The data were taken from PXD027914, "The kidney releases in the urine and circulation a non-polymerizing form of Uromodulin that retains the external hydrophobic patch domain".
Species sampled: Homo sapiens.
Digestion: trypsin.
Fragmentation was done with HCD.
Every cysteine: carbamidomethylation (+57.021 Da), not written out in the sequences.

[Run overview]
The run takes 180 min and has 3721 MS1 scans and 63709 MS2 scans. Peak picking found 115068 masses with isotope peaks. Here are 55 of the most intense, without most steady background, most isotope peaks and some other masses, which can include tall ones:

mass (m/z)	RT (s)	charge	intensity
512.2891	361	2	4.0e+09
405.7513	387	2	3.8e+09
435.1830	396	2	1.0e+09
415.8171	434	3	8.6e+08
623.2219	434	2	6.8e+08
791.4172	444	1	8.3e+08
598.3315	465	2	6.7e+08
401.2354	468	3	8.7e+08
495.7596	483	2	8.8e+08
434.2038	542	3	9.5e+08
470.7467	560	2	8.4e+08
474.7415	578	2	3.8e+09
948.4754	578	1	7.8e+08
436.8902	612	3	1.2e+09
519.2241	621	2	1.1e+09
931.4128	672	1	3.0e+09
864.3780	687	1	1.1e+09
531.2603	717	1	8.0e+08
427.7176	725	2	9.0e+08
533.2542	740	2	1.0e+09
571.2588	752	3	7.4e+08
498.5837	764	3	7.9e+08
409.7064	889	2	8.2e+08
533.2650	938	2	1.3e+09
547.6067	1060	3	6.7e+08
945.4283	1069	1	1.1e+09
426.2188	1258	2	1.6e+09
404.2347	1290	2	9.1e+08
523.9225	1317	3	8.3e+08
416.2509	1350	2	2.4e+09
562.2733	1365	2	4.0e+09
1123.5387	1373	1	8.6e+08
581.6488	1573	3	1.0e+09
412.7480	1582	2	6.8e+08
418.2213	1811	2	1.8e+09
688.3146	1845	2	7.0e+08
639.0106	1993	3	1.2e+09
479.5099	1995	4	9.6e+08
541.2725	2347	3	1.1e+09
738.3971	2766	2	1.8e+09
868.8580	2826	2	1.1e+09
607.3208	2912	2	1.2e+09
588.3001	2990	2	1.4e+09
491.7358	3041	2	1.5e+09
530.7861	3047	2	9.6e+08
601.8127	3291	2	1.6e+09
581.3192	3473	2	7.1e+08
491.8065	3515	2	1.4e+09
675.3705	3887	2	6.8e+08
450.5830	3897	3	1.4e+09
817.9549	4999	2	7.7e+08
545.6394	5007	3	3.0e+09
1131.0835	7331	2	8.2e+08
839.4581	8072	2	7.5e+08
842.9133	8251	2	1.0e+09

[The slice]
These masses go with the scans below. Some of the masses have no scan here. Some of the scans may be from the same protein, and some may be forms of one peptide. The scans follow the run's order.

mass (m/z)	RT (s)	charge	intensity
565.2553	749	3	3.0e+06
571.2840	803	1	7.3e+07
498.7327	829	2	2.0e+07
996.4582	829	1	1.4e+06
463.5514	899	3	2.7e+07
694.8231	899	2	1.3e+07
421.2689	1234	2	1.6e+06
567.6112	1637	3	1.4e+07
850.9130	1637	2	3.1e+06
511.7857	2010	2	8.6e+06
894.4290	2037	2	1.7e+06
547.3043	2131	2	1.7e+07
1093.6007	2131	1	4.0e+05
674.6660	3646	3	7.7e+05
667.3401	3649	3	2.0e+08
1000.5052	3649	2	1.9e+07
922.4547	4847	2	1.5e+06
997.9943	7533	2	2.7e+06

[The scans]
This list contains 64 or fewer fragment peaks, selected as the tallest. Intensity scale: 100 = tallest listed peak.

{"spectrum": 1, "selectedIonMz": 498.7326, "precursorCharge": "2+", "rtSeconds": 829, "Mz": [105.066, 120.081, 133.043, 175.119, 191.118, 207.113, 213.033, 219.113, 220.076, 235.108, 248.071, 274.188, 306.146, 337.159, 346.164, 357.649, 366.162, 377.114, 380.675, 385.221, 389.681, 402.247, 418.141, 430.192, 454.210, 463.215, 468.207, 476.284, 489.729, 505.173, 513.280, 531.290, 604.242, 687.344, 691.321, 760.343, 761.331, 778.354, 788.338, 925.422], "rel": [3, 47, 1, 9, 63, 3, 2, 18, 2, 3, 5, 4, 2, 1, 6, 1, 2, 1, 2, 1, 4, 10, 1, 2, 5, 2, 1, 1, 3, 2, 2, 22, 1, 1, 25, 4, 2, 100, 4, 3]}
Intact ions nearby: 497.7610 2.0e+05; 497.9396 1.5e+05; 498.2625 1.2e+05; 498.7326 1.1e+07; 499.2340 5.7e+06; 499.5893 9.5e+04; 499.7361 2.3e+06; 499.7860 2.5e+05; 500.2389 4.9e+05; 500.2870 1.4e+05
Candidates, best first:
- AFSCEQVR (0.99)
Source protein: Monocyte differentiation antigen CD14 (CD14, P08571)
Explained peaks: 120.081 imm(F); 133.043 imm(C(cam)); 175.119 y1; 191.118 a2; 207.113 int(FS-CO); 219.113 b2; 220.076 int(SC-CO); 235.108 int(FS); 248.071 int(SC); 274.188 y2; 306.146 b3; 337.159 y5-H2O 2+; 346.164 y5 2+; 377.114 int(SCE); 380.675 y6-H2O 2+; 385.221 y3-NH3; 389.681 y6 2+; 402.247 y3; 418.141 int(CEQ); 454.210 y7-H2O 2+; 463.215 y7 2+; 489.729 parent-H2O 2+; 505.173 int(SCEQ); 513.280 y4-H2O; 531.290 y4; 691.321 y5; 760.343 y6-H2O; 761.331 y6-NH3; 778.354 y6; 925.422 y7

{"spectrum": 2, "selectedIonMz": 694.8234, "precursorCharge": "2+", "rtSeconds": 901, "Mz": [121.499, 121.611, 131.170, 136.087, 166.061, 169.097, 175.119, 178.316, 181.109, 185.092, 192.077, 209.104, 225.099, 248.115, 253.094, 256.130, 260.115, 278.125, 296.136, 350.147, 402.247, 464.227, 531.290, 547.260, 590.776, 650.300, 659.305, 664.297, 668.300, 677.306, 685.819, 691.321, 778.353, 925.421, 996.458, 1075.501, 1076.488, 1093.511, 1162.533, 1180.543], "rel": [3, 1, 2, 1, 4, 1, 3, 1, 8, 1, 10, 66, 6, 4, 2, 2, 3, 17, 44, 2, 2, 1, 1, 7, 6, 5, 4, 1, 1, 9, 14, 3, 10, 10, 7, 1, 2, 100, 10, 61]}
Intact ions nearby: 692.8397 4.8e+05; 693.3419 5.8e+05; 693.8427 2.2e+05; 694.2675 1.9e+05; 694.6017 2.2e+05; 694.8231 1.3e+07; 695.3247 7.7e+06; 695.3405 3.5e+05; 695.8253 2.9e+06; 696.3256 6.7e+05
Relative to scan 1, the neutral mass is about 392.18 Da heavier. Recurring here: scan 1's y1, y3, y4, y5, y6 and y7. Shifted by that mass, divided by the ion's charge: scan 1's y7 2+ to 659.305 (y11 2+ here).
Candidates, best first:
- AHSPAFSCEQVR (0.99)
Source protein: Monocyte differentiation antigen CD14 (CD14, P08571)
Explained peaks: 169.097 int(PA); 175.119 y1; 181.109 a2; 185.092 int(SP); 209.104 b2; 225.099 int(HS); 256.130 int(SPA); 278.125 b3-H2O; 296.136 b3; 402.247 y3; 464.227 b5; 531.290 y4; 547.260 y9 2+; 590.776 y10 2+; 650.300 y11-H2O 2+; 659.305 y11 2+; 685.819 parent-H2O 2+; 691.321 y5; 778.353 y6; 925.421 y7; 996.458 y8; 1075.501 y9-H2O; 1076.488 y9-NH3; 1093.511 y9; 1162.533 y10-H2O; 1180.543 y10

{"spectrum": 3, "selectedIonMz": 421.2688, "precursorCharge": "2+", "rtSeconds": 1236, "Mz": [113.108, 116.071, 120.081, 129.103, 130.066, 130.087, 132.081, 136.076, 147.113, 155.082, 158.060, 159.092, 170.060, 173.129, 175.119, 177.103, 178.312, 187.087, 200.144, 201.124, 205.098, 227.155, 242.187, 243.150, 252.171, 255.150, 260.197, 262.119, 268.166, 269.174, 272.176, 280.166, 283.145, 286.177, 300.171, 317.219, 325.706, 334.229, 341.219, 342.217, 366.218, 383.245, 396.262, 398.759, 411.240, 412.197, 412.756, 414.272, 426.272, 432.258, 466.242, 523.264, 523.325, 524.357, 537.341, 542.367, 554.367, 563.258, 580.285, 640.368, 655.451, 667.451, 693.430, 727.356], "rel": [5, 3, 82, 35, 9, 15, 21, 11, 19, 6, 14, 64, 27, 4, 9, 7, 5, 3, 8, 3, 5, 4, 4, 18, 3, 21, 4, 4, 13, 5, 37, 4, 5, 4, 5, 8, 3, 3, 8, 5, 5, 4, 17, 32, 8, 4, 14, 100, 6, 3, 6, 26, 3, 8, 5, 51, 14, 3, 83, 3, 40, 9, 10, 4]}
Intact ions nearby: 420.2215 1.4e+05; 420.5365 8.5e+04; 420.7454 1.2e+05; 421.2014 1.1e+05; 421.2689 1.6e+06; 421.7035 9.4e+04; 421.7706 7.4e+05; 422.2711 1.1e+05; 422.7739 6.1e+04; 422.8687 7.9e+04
Candidates, best first:
- WLKPGLK (0.99)
Source protein: Monocyte differentiation antigen CD14 (CD14, P08571)
Explained peaks: 129.103 y1-H2O; 130.087 y1-NH3; 147.113 y1; 159.092 imm(W); 242.187 y2-H2O; 260.197 y2; 268.166 int(PGL); 272.176 a2; 300.171 b2; 317.219 y3; 396.262 y4-H2O; 411.240 b3-NH3; 412.756 parent-NH3 2+; 414.272 y4; 542.367 y5; 655.451 y6

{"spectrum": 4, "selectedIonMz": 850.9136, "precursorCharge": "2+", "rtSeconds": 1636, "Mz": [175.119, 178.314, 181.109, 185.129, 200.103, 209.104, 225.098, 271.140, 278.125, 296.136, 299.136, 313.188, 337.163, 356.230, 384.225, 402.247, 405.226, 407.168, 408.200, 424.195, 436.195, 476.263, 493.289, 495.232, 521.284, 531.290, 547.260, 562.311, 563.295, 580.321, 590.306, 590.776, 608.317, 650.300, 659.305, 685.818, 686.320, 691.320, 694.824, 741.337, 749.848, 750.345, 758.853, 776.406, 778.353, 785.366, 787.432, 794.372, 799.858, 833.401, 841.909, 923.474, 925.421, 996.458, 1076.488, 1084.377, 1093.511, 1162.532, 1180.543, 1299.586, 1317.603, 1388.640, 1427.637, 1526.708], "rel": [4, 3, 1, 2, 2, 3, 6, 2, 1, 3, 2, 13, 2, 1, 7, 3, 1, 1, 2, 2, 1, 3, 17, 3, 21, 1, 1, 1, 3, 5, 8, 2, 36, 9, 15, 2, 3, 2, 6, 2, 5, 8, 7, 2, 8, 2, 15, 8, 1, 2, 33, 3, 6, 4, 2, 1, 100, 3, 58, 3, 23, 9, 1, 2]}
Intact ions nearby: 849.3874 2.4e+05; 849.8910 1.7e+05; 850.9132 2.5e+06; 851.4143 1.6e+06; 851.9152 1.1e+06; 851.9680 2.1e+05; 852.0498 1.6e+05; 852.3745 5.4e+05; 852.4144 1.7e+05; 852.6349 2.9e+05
Compared with scan 2, this peptide measures about 312.18 Da heavier. Shared peaks include scan 2's y6, y7, y8, y9, y9 2+, y10, y10 2+ and y11 2+. Shifted by that mass: that scan's b2 to 521.284 (b5 here), b3 to 608.317 (b6 here), b5 to 776.406 (b8 here).
Candidates, best first:
- IAQAHSPAFSCEQVR (0.99)
Source protein: Monocyte differentiation antigen CD14 (CD14, P08571)
Explained peaks: 175.119 y1; 181.109 int(AH-CO); 185.129 b2; 200.103 int(AQ); 209.104 int(AH); 225.098 int(HS); 271.140 int(AQA); 278.125 int(AHS-H2O); 296.136 int(AHS); 313.188 b3; 337.163 int(QAH); 356.230 a4; 384.225 b4; 402.247 y3; 408.200 int(AQAH); 424.195 int(QAHS); 493.289 a5; 521.284 b5; 531.290 y4; 547.260 y9 2+; 580.321 a6; 590.306 b6-H2O; 590.776 y10 2+; 608.317 b6; 650.300 b12 2+; 659.305 y11 2+; 685.818 y12-H2O 2+; 686.320 y12-H2O 2+ M+1; 691.320 y5; 694.824 y12 2+; 749.848 y13-H2O 2+; 750.345 y13-NH3 2+; 758.853 y13 2+; 776.406 b8; 778.353 y6; 785.366 y14-H2O 2+; 794.372 y14 2+; 841.909 parent-H2O 2+; 923.474 b9; 925.421 y7; 996.458 y8; 1076.488 y9-NH3; 1093.511 y9; 1162.532 y10-H2O; 1180.543 y10; 1299.586 b12; 1317.603 y11; 1388.640 y12; 1427.637 b13; 1526.708 b14

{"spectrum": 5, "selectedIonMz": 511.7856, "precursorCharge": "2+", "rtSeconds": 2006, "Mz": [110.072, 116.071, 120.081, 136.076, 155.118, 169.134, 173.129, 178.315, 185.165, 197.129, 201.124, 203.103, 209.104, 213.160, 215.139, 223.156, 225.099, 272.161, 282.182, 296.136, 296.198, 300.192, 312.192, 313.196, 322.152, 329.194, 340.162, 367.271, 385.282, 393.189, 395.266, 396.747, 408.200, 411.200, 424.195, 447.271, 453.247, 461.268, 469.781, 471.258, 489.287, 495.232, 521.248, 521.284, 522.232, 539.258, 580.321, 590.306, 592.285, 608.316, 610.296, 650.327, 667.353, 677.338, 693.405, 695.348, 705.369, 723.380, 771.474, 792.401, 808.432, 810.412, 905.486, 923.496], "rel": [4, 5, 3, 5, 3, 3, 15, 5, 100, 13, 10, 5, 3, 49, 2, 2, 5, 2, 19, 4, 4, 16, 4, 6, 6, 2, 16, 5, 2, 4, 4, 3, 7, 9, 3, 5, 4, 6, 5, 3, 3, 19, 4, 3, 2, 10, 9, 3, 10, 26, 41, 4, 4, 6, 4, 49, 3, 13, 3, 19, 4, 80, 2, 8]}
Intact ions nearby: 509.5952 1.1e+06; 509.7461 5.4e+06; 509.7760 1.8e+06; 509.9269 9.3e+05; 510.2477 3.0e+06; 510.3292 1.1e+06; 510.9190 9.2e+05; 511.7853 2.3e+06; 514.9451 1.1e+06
Candidates, best first:
- VLSIAQAHSP (0.99)
Source protein: Monocyte differentiation antigen CD14 (CD14, P08571)
Explained peaks: 110.072 imm(H); 116.071 y1; 173.129 int(LS-CO); 185.165 a2; 201.124 int(LS); 203.103 y2; 209.104 int(AH); 213.160 b2; 225.099 int(HS); 272.161 int(SIA); 282.182 b3-H2O; 296.136 int(AHS); 300.192 b3; 322.152 y3-H2O; 340.162 y3; 393.189 y4-H2O; 395.266 b4-H2O; 408.200 int(AQAH); 411.200 y4; 424.195 int(QAHS); 453.247 y9-H2O 2+; 521.248 y5-H2O; 522.232 y5-NH3; 539.258 y5; 592.285 y6-H2O; 610.296 y6; 705.369 y7-H2O; 723.380 y7; 792.401 y8-H2O; 810.412 y8; 905.486 y9-H2O; 923.496 y9

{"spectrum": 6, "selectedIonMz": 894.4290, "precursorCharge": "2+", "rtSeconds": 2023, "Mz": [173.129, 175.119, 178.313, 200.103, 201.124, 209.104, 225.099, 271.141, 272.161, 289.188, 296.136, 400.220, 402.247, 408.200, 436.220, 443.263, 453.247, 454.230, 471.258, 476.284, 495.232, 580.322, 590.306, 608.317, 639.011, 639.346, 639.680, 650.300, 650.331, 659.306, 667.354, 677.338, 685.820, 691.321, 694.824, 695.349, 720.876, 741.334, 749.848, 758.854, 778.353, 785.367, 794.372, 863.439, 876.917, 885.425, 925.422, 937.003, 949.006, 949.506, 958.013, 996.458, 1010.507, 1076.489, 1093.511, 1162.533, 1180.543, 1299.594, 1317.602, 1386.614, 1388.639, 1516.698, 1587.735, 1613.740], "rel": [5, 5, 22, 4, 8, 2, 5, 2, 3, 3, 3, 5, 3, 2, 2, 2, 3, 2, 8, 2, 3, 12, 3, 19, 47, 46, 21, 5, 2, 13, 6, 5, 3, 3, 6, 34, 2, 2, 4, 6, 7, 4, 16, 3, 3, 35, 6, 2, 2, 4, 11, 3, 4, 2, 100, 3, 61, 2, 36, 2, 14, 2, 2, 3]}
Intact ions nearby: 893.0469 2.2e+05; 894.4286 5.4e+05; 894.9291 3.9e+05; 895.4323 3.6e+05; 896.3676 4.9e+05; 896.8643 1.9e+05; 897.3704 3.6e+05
Relative to scan 4, this peptide measures about 87.03 Da heavier. The peaks in common include scan 4's y9, y10, y11, y11 2+, y12, y12 2+, y13 2+ and y14 2+. Moved by the same mass: that scan's b2 to 272.161 (b3 here), b3 to 400.220 (b4 here), b4 to 471.258 (b5 here), b5 to 608.317 (b6 here), b6 to 695.349 (b7 here).
Candidates, best first:
- SIAQAHSPAFSCEQVR (0.99)
Source protein: Monocyte differentiation antigen CD14 (CD14, P08571)
Explained peaks: 173.129 a2; 175.119 y1; 200.103 int(AQ); 201.124 b2; 209.104 int(AH); 225.099 int(HS); 271.141 int(AQA); 272.161 b3; 296.136 int(AHS); 400.220 b4; 402.247 y3; 408.200 int(AQAH); 443.263 a5; 453.247 b5-H2O; 454.230 b5-NH3; 471.258 b5; 580.322 a6; 590.306 b6-H2O; 608.317 b6; 650.300 y11-H2O 2+; 659.306 y11 2+; 667.354 a7; 677.338 b7-H2O; 685.820 y12-H2O 2+; 691.321 y5; 694.824 y12 2+; 695.349 b7; 749.848 y13-H2O 2+; 758.854 y13 2+; 778.353 y6; 785.367 y14-H2O 2+; 794.372 y14 2+; 863.439 b9; 885.425 parent-H2O 2+; 925.422 y7; 996.458 y8; 1010.507 b10; 1076.489 y9-NH3; 1093.511 y9; 1162.533 y10-H2O; 1180.543 y10; 1299.594 y11-H2O; 1317.602 y11; 1386.614 b13; 1388.639 y12; 1516.698 y13; 1587.735 y14; 1613.740 b15

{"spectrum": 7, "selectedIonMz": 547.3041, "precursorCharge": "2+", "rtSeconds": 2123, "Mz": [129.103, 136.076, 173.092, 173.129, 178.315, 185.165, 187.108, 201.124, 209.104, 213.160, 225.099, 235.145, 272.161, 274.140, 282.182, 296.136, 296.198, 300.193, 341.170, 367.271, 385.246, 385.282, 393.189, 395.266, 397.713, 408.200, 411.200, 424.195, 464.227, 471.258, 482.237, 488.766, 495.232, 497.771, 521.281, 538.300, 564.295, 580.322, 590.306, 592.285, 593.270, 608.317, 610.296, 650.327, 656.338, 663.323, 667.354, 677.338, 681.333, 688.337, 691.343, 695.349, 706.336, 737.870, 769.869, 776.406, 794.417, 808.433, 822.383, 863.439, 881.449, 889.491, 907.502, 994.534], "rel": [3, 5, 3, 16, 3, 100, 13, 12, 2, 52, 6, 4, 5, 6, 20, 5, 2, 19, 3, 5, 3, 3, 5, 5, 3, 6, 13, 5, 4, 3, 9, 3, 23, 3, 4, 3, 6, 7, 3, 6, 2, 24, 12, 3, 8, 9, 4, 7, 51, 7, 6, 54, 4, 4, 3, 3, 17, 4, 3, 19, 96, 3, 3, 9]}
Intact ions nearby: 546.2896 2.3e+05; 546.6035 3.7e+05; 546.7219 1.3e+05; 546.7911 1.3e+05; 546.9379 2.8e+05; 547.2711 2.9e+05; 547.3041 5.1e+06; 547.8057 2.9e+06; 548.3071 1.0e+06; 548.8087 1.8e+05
Compared with scan 5, the neutral mass is about 71.04 Da heavier. The peaks in common include scan 5's b2 and b3. Shifted by that mass: that scan's y1 to 187.108 (y2 here), y2 to 274.140 (y3 here), y3 to 411.200 (y4 here), y4 to 482.237 (y5 here), y5 to 610.296 (y6 here).
Candidates, best first:
- VLSIAQAHSPA (0.99)
Source protein: Monocyte differentiation antigen CD14 (CD14, P08571)
Explained peaks: 173.129 int(LS-CO); 185.165 a2; 187.108 y2; 201.124 int(LS); 209.104 int(AH); 213.160 b2; 225.099 int(HS); 272.161 int(SIA); 274.140 y3; 282.182 b3-H2O; 296.136 int(AHS); 300.193 b3; 341.170 y7 2+; 385.246 int(LSIA); 393.189 y4-H2O; 395.266 b4-H2O; 397.713 y8 2+; 408.200 int(AQAH); 411.200 y4; 424.195 int(QAHS); 464.227 y5-H2O; 482.237 y5; 488.766 y10-H2O 2+; 497.771 y10 2+; 538.300 parent-H2O 2+; 592.285 y6-H2O; 593.270 y6-NH3; 610.296 y6; 663.323 y7-H2O; 681.333 y7; 776.406 y8-H2O; 794.417 y8; 863.439 y9-H2O; 881.449 y9; 889.491 b9-H2O; 907.502 b9; 994.534 y10

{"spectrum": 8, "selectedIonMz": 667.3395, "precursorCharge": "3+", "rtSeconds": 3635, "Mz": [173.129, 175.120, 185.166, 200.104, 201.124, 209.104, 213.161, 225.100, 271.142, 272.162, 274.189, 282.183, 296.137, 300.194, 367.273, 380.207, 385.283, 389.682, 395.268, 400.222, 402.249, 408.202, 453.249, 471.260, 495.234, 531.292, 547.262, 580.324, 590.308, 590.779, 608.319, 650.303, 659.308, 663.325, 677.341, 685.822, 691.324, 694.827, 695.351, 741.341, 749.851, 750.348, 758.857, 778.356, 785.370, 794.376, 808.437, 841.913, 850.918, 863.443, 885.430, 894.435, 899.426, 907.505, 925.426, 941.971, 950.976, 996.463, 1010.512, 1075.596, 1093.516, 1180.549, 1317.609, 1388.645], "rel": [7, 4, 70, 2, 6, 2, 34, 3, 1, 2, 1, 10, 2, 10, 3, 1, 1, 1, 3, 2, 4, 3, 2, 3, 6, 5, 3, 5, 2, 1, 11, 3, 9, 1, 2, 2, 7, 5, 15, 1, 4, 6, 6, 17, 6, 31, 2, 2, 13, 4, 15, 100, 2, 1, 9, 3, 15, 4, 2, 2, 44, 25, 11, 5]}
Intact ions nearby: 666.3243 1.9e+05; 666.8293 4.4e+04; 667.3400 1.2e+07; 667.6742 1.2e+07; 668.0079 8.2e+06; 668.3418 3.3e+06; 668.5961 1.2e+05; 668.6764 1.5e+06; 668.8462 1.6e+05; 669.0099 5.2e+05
Relative to scan 6, the neutral mass is about 212.15 Da heavier. Recurring here: that scan's y9, y10, y11, y11 2+, y12, y12 2+, y13 2+ and y14 2+. Moved by the same mass: scan 6's b7 to 907.505 (b9 here), b9 to 1075.596 (b11 here).
Candidates, best first:
- VLSIAQAHSPAFSCEQVR (0.99)
Source protein: Monocyte differentiation antigen CD14 (CD14, P08571)
Explained peaks: 173.129 int(LS-CO); 175.120 y1; 185.166 a2; 200.104 int(AQ); 201.124 int(LS); 209.104 int(AH); 213.161 b2; 225.100 int(HS); 271.142 int(AQA); 272.162 int(SIA); 274.189 y2; 282.183 b3-H2O; 296.137 int(AHS); 300.194 b3; 389.682 y6 2+; 395.268 b4-H2O; 400.222 int(SIAQ); 402.249 y3; 408.202 int(AQAH); 531.292 y4; 547.262 y9 2+; 590.779 y10 2+; 650.303 y11-H2O 2+; 659.308 y11 2+; 685.822 y12-H2O 2+; 691.324 y5; 694.827 y12 2+; 749.851 y13-H2O 2+; 750.348 y13-NH3 2+; 758.857 y13 2+; 778.356 y6; 785.370 y14-H2O 2+; 794.376 y14 2+; 841.913 y15-H2O 2+; 850.918 y15 2+; 885.430 y16-H2O 2+; 894.435 y16 2+; 907.505 b9; 925.426 y7; 941.971 y17-H2O 2+; 950.976 y17 2+; 996.463 y8; 1075.596 b11; 1093.516 y9; 1180.549 y10; 1317.609 y11; 1388.645 y12

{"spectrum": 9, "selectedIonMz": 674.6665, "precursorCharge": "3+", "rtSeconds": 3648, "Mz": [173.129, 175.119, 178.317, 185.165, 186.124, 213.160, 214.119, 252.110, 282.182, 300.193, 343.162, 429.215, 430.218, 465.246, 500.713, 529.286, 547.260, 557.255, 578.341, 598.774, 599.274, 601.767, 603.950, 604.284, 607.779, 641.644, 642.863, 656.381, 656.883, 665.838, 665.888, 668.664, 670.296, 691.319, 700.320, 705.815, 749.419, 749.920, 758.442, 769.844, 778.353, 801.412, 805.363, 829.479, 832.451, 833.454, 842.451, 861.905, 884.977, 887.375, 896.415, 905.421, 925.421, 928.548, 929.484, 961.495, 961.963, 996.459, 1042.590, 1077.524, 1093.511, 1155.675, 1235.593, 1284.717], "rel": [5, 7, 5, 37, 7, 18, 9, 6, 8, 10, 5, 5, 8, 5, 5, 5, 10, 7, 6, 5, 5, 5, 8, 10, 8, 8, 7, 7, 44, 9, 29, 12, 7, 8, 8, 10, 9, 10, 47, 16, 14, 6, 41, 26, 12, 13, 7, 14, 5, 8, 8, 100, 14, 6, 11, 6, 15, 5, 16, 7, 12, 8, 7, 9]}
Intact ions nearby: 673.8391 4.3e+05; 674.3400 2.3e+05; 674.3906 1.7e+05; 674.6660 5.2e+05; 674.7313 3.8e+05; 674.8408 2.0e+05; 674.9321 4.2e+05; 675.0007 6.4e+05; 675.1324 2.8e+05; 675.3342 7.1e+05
Candidates, best first: not identified

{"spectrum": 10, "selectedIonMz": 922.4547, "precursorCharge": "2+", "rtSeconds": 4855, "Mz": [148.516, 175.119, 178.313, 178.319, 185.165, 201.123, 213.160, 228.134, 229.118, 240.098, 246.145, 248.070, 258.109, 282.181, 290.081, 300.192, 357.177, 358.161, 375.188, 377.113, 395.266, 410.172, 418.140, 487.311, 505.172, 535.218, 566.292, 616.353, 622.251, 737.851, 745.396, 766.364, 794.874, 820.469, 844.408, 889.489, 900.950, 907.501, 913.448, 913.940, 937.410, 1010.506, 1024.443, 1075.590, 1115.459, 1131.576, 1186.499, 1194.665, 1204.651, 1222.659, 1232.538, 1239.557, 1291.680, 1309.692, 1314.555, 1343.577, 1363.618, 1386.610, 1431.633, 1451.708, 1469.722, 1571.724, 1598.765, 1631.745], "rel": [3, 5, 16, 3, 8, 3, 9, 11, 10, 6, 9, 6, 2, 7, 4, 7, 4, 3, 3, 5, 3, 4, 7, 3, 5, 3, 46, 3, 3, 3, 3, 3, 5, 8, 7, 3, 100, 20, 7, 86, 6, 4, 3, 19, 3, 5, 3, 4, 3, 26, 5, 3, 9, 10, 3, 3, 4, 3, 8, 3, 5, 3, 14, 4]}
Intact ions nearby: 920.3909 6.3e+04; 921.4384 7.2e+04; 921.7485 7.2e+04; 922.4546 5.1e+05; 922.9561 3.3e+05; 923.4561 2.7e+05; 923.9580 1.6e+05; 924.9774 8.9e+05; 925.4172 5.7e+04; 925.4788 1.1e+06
Against scan 8, the neutral mass is about 156.10 Da lighter. Shared peaks include that scan's b2, b3, b9 and b11. Moved by the same mass: scan 8's y3 to 246.145 (y2 here), y4 to 375.188 (y3 here), y5 to 535.218 (y4 here), y6 to 622.251 (y5 here), y9 to 937.410 (y8 here).
Candidates, best first:
- VLSIAQAHSPAFSCEQV (0.99)
Source protein: Monocyte differentiation antigen CD14 (CD14, P08571)
Explained peaks: 185.165 a2; 201.123 int(LS); 213.160 b2; 228.134 y2-H2O; 229.118 y2-NH3; 240.098 int(EQ-H2O); 246.145 y2; 248.070 int(SC); 258.109 int(EQ); 282.181 b3-H2O; 290.081 int(CE); 300.192 b3; 357.177 y3-H2O; 358.161 y3-NH3; 375.188 y3; 377.113 int(SCE); 395.266 b4-H2O; 418.140 int(CEQ); 505.172 int(SCEQ); 535.218 y4; 622.251 y5; 820.469 b8; 889.489 b9-H2O; 907.501 b9; 913.448 parent-H2O 2+; 913.940 parent-NH3 2+; 937.410 y8; 1024.443 y9; 1075.590 b11; 1194.665 a12; 1204.651 b12-H2O; 1222.659 b12; 1232.538 y11; 1291.680 b13-H2O; 1309.692 b13; 1343.577 y12-NH3; 1431.633 y13; 1451.708 b14-H2O; 1469.722 b14; 1598.765 b15; 1631.745 y15

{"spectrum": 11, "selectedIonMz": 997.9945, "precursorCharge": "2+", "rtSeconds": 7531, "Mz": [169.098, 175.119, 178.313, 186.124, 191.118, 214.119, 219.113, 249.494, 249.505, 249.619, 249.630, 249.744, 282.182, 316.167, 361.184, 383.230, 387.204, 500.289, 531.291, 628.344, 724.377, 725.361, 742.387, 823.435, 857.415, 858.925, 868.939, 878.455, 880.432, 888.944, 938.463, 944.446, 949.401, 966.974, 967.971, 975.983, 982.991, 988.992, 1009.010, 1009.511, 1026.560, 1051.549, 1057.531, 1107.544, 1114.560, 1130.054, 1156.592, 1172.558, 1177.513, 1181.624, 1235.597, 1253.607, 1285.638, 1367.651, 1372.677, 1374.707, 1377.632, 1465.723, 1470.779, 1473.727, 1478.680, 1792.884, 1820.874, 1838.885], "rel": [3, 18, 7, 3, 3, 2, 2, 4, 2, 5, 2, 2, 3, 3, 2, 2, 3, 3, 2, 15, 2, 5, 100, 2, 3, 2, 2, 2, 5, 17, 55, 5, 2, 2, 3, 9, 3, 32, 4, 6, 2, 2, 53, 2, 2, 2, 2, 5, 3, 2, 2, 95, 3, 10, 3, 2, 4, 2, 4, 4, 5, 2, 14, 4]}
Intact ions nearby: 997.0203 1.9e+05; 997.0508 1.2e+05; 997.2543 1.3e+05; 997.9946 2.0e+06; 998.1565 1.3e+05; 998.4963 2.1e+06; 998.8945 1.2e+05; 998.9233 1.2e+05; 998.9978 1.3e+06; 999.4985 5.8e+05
Candidates, best first: not identified

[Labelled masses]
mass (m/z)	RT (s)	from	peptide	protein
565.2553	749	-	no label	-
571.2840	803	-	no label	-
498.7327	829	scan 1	AFSCEQVR	CD14
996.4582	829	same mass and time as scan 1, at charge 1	AFSCEQVR	CD14
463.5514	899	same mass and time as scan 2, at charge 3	AHSPAFSCEQVR	CD14
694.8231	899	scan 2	AHSPAFSCEQVR	CD14
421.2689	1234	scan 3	WLKPGLK	CD14
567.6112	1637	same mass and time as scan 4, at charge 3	IAQAHSPAFSCEQVR	CD14
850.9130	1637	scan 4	IAQAHSPAFSCEQVR	CD14
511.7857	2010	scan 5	VLSIAQAHSP	CD14
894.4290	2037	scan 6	SIAQAHSPAFSCEQVR	CD14
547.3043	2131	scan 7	VLSIAQAHSPA	CD14
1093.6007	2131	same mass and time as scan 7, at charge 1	VLSIAQAHSPA	CD14
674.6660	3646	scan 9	no label	-
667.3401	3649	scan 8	VLSIAQAHSPAFSCEQVR	CD14
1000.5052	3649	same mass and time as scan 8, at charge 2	VLSIAQAHSPAFSCEQVR	CD14
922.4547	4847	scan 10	VLSIAQAHSPAFSCEQV	CD14
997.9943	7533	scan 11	no label	-

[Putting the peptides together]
- Scans 1, 2, 3, 4, 5, 6, 7, 8 and 10: 9 peptides of Monocyte differentiation antigen CD14 (CD14, P08571). These scans cover residues 167-191 of its 375 residues.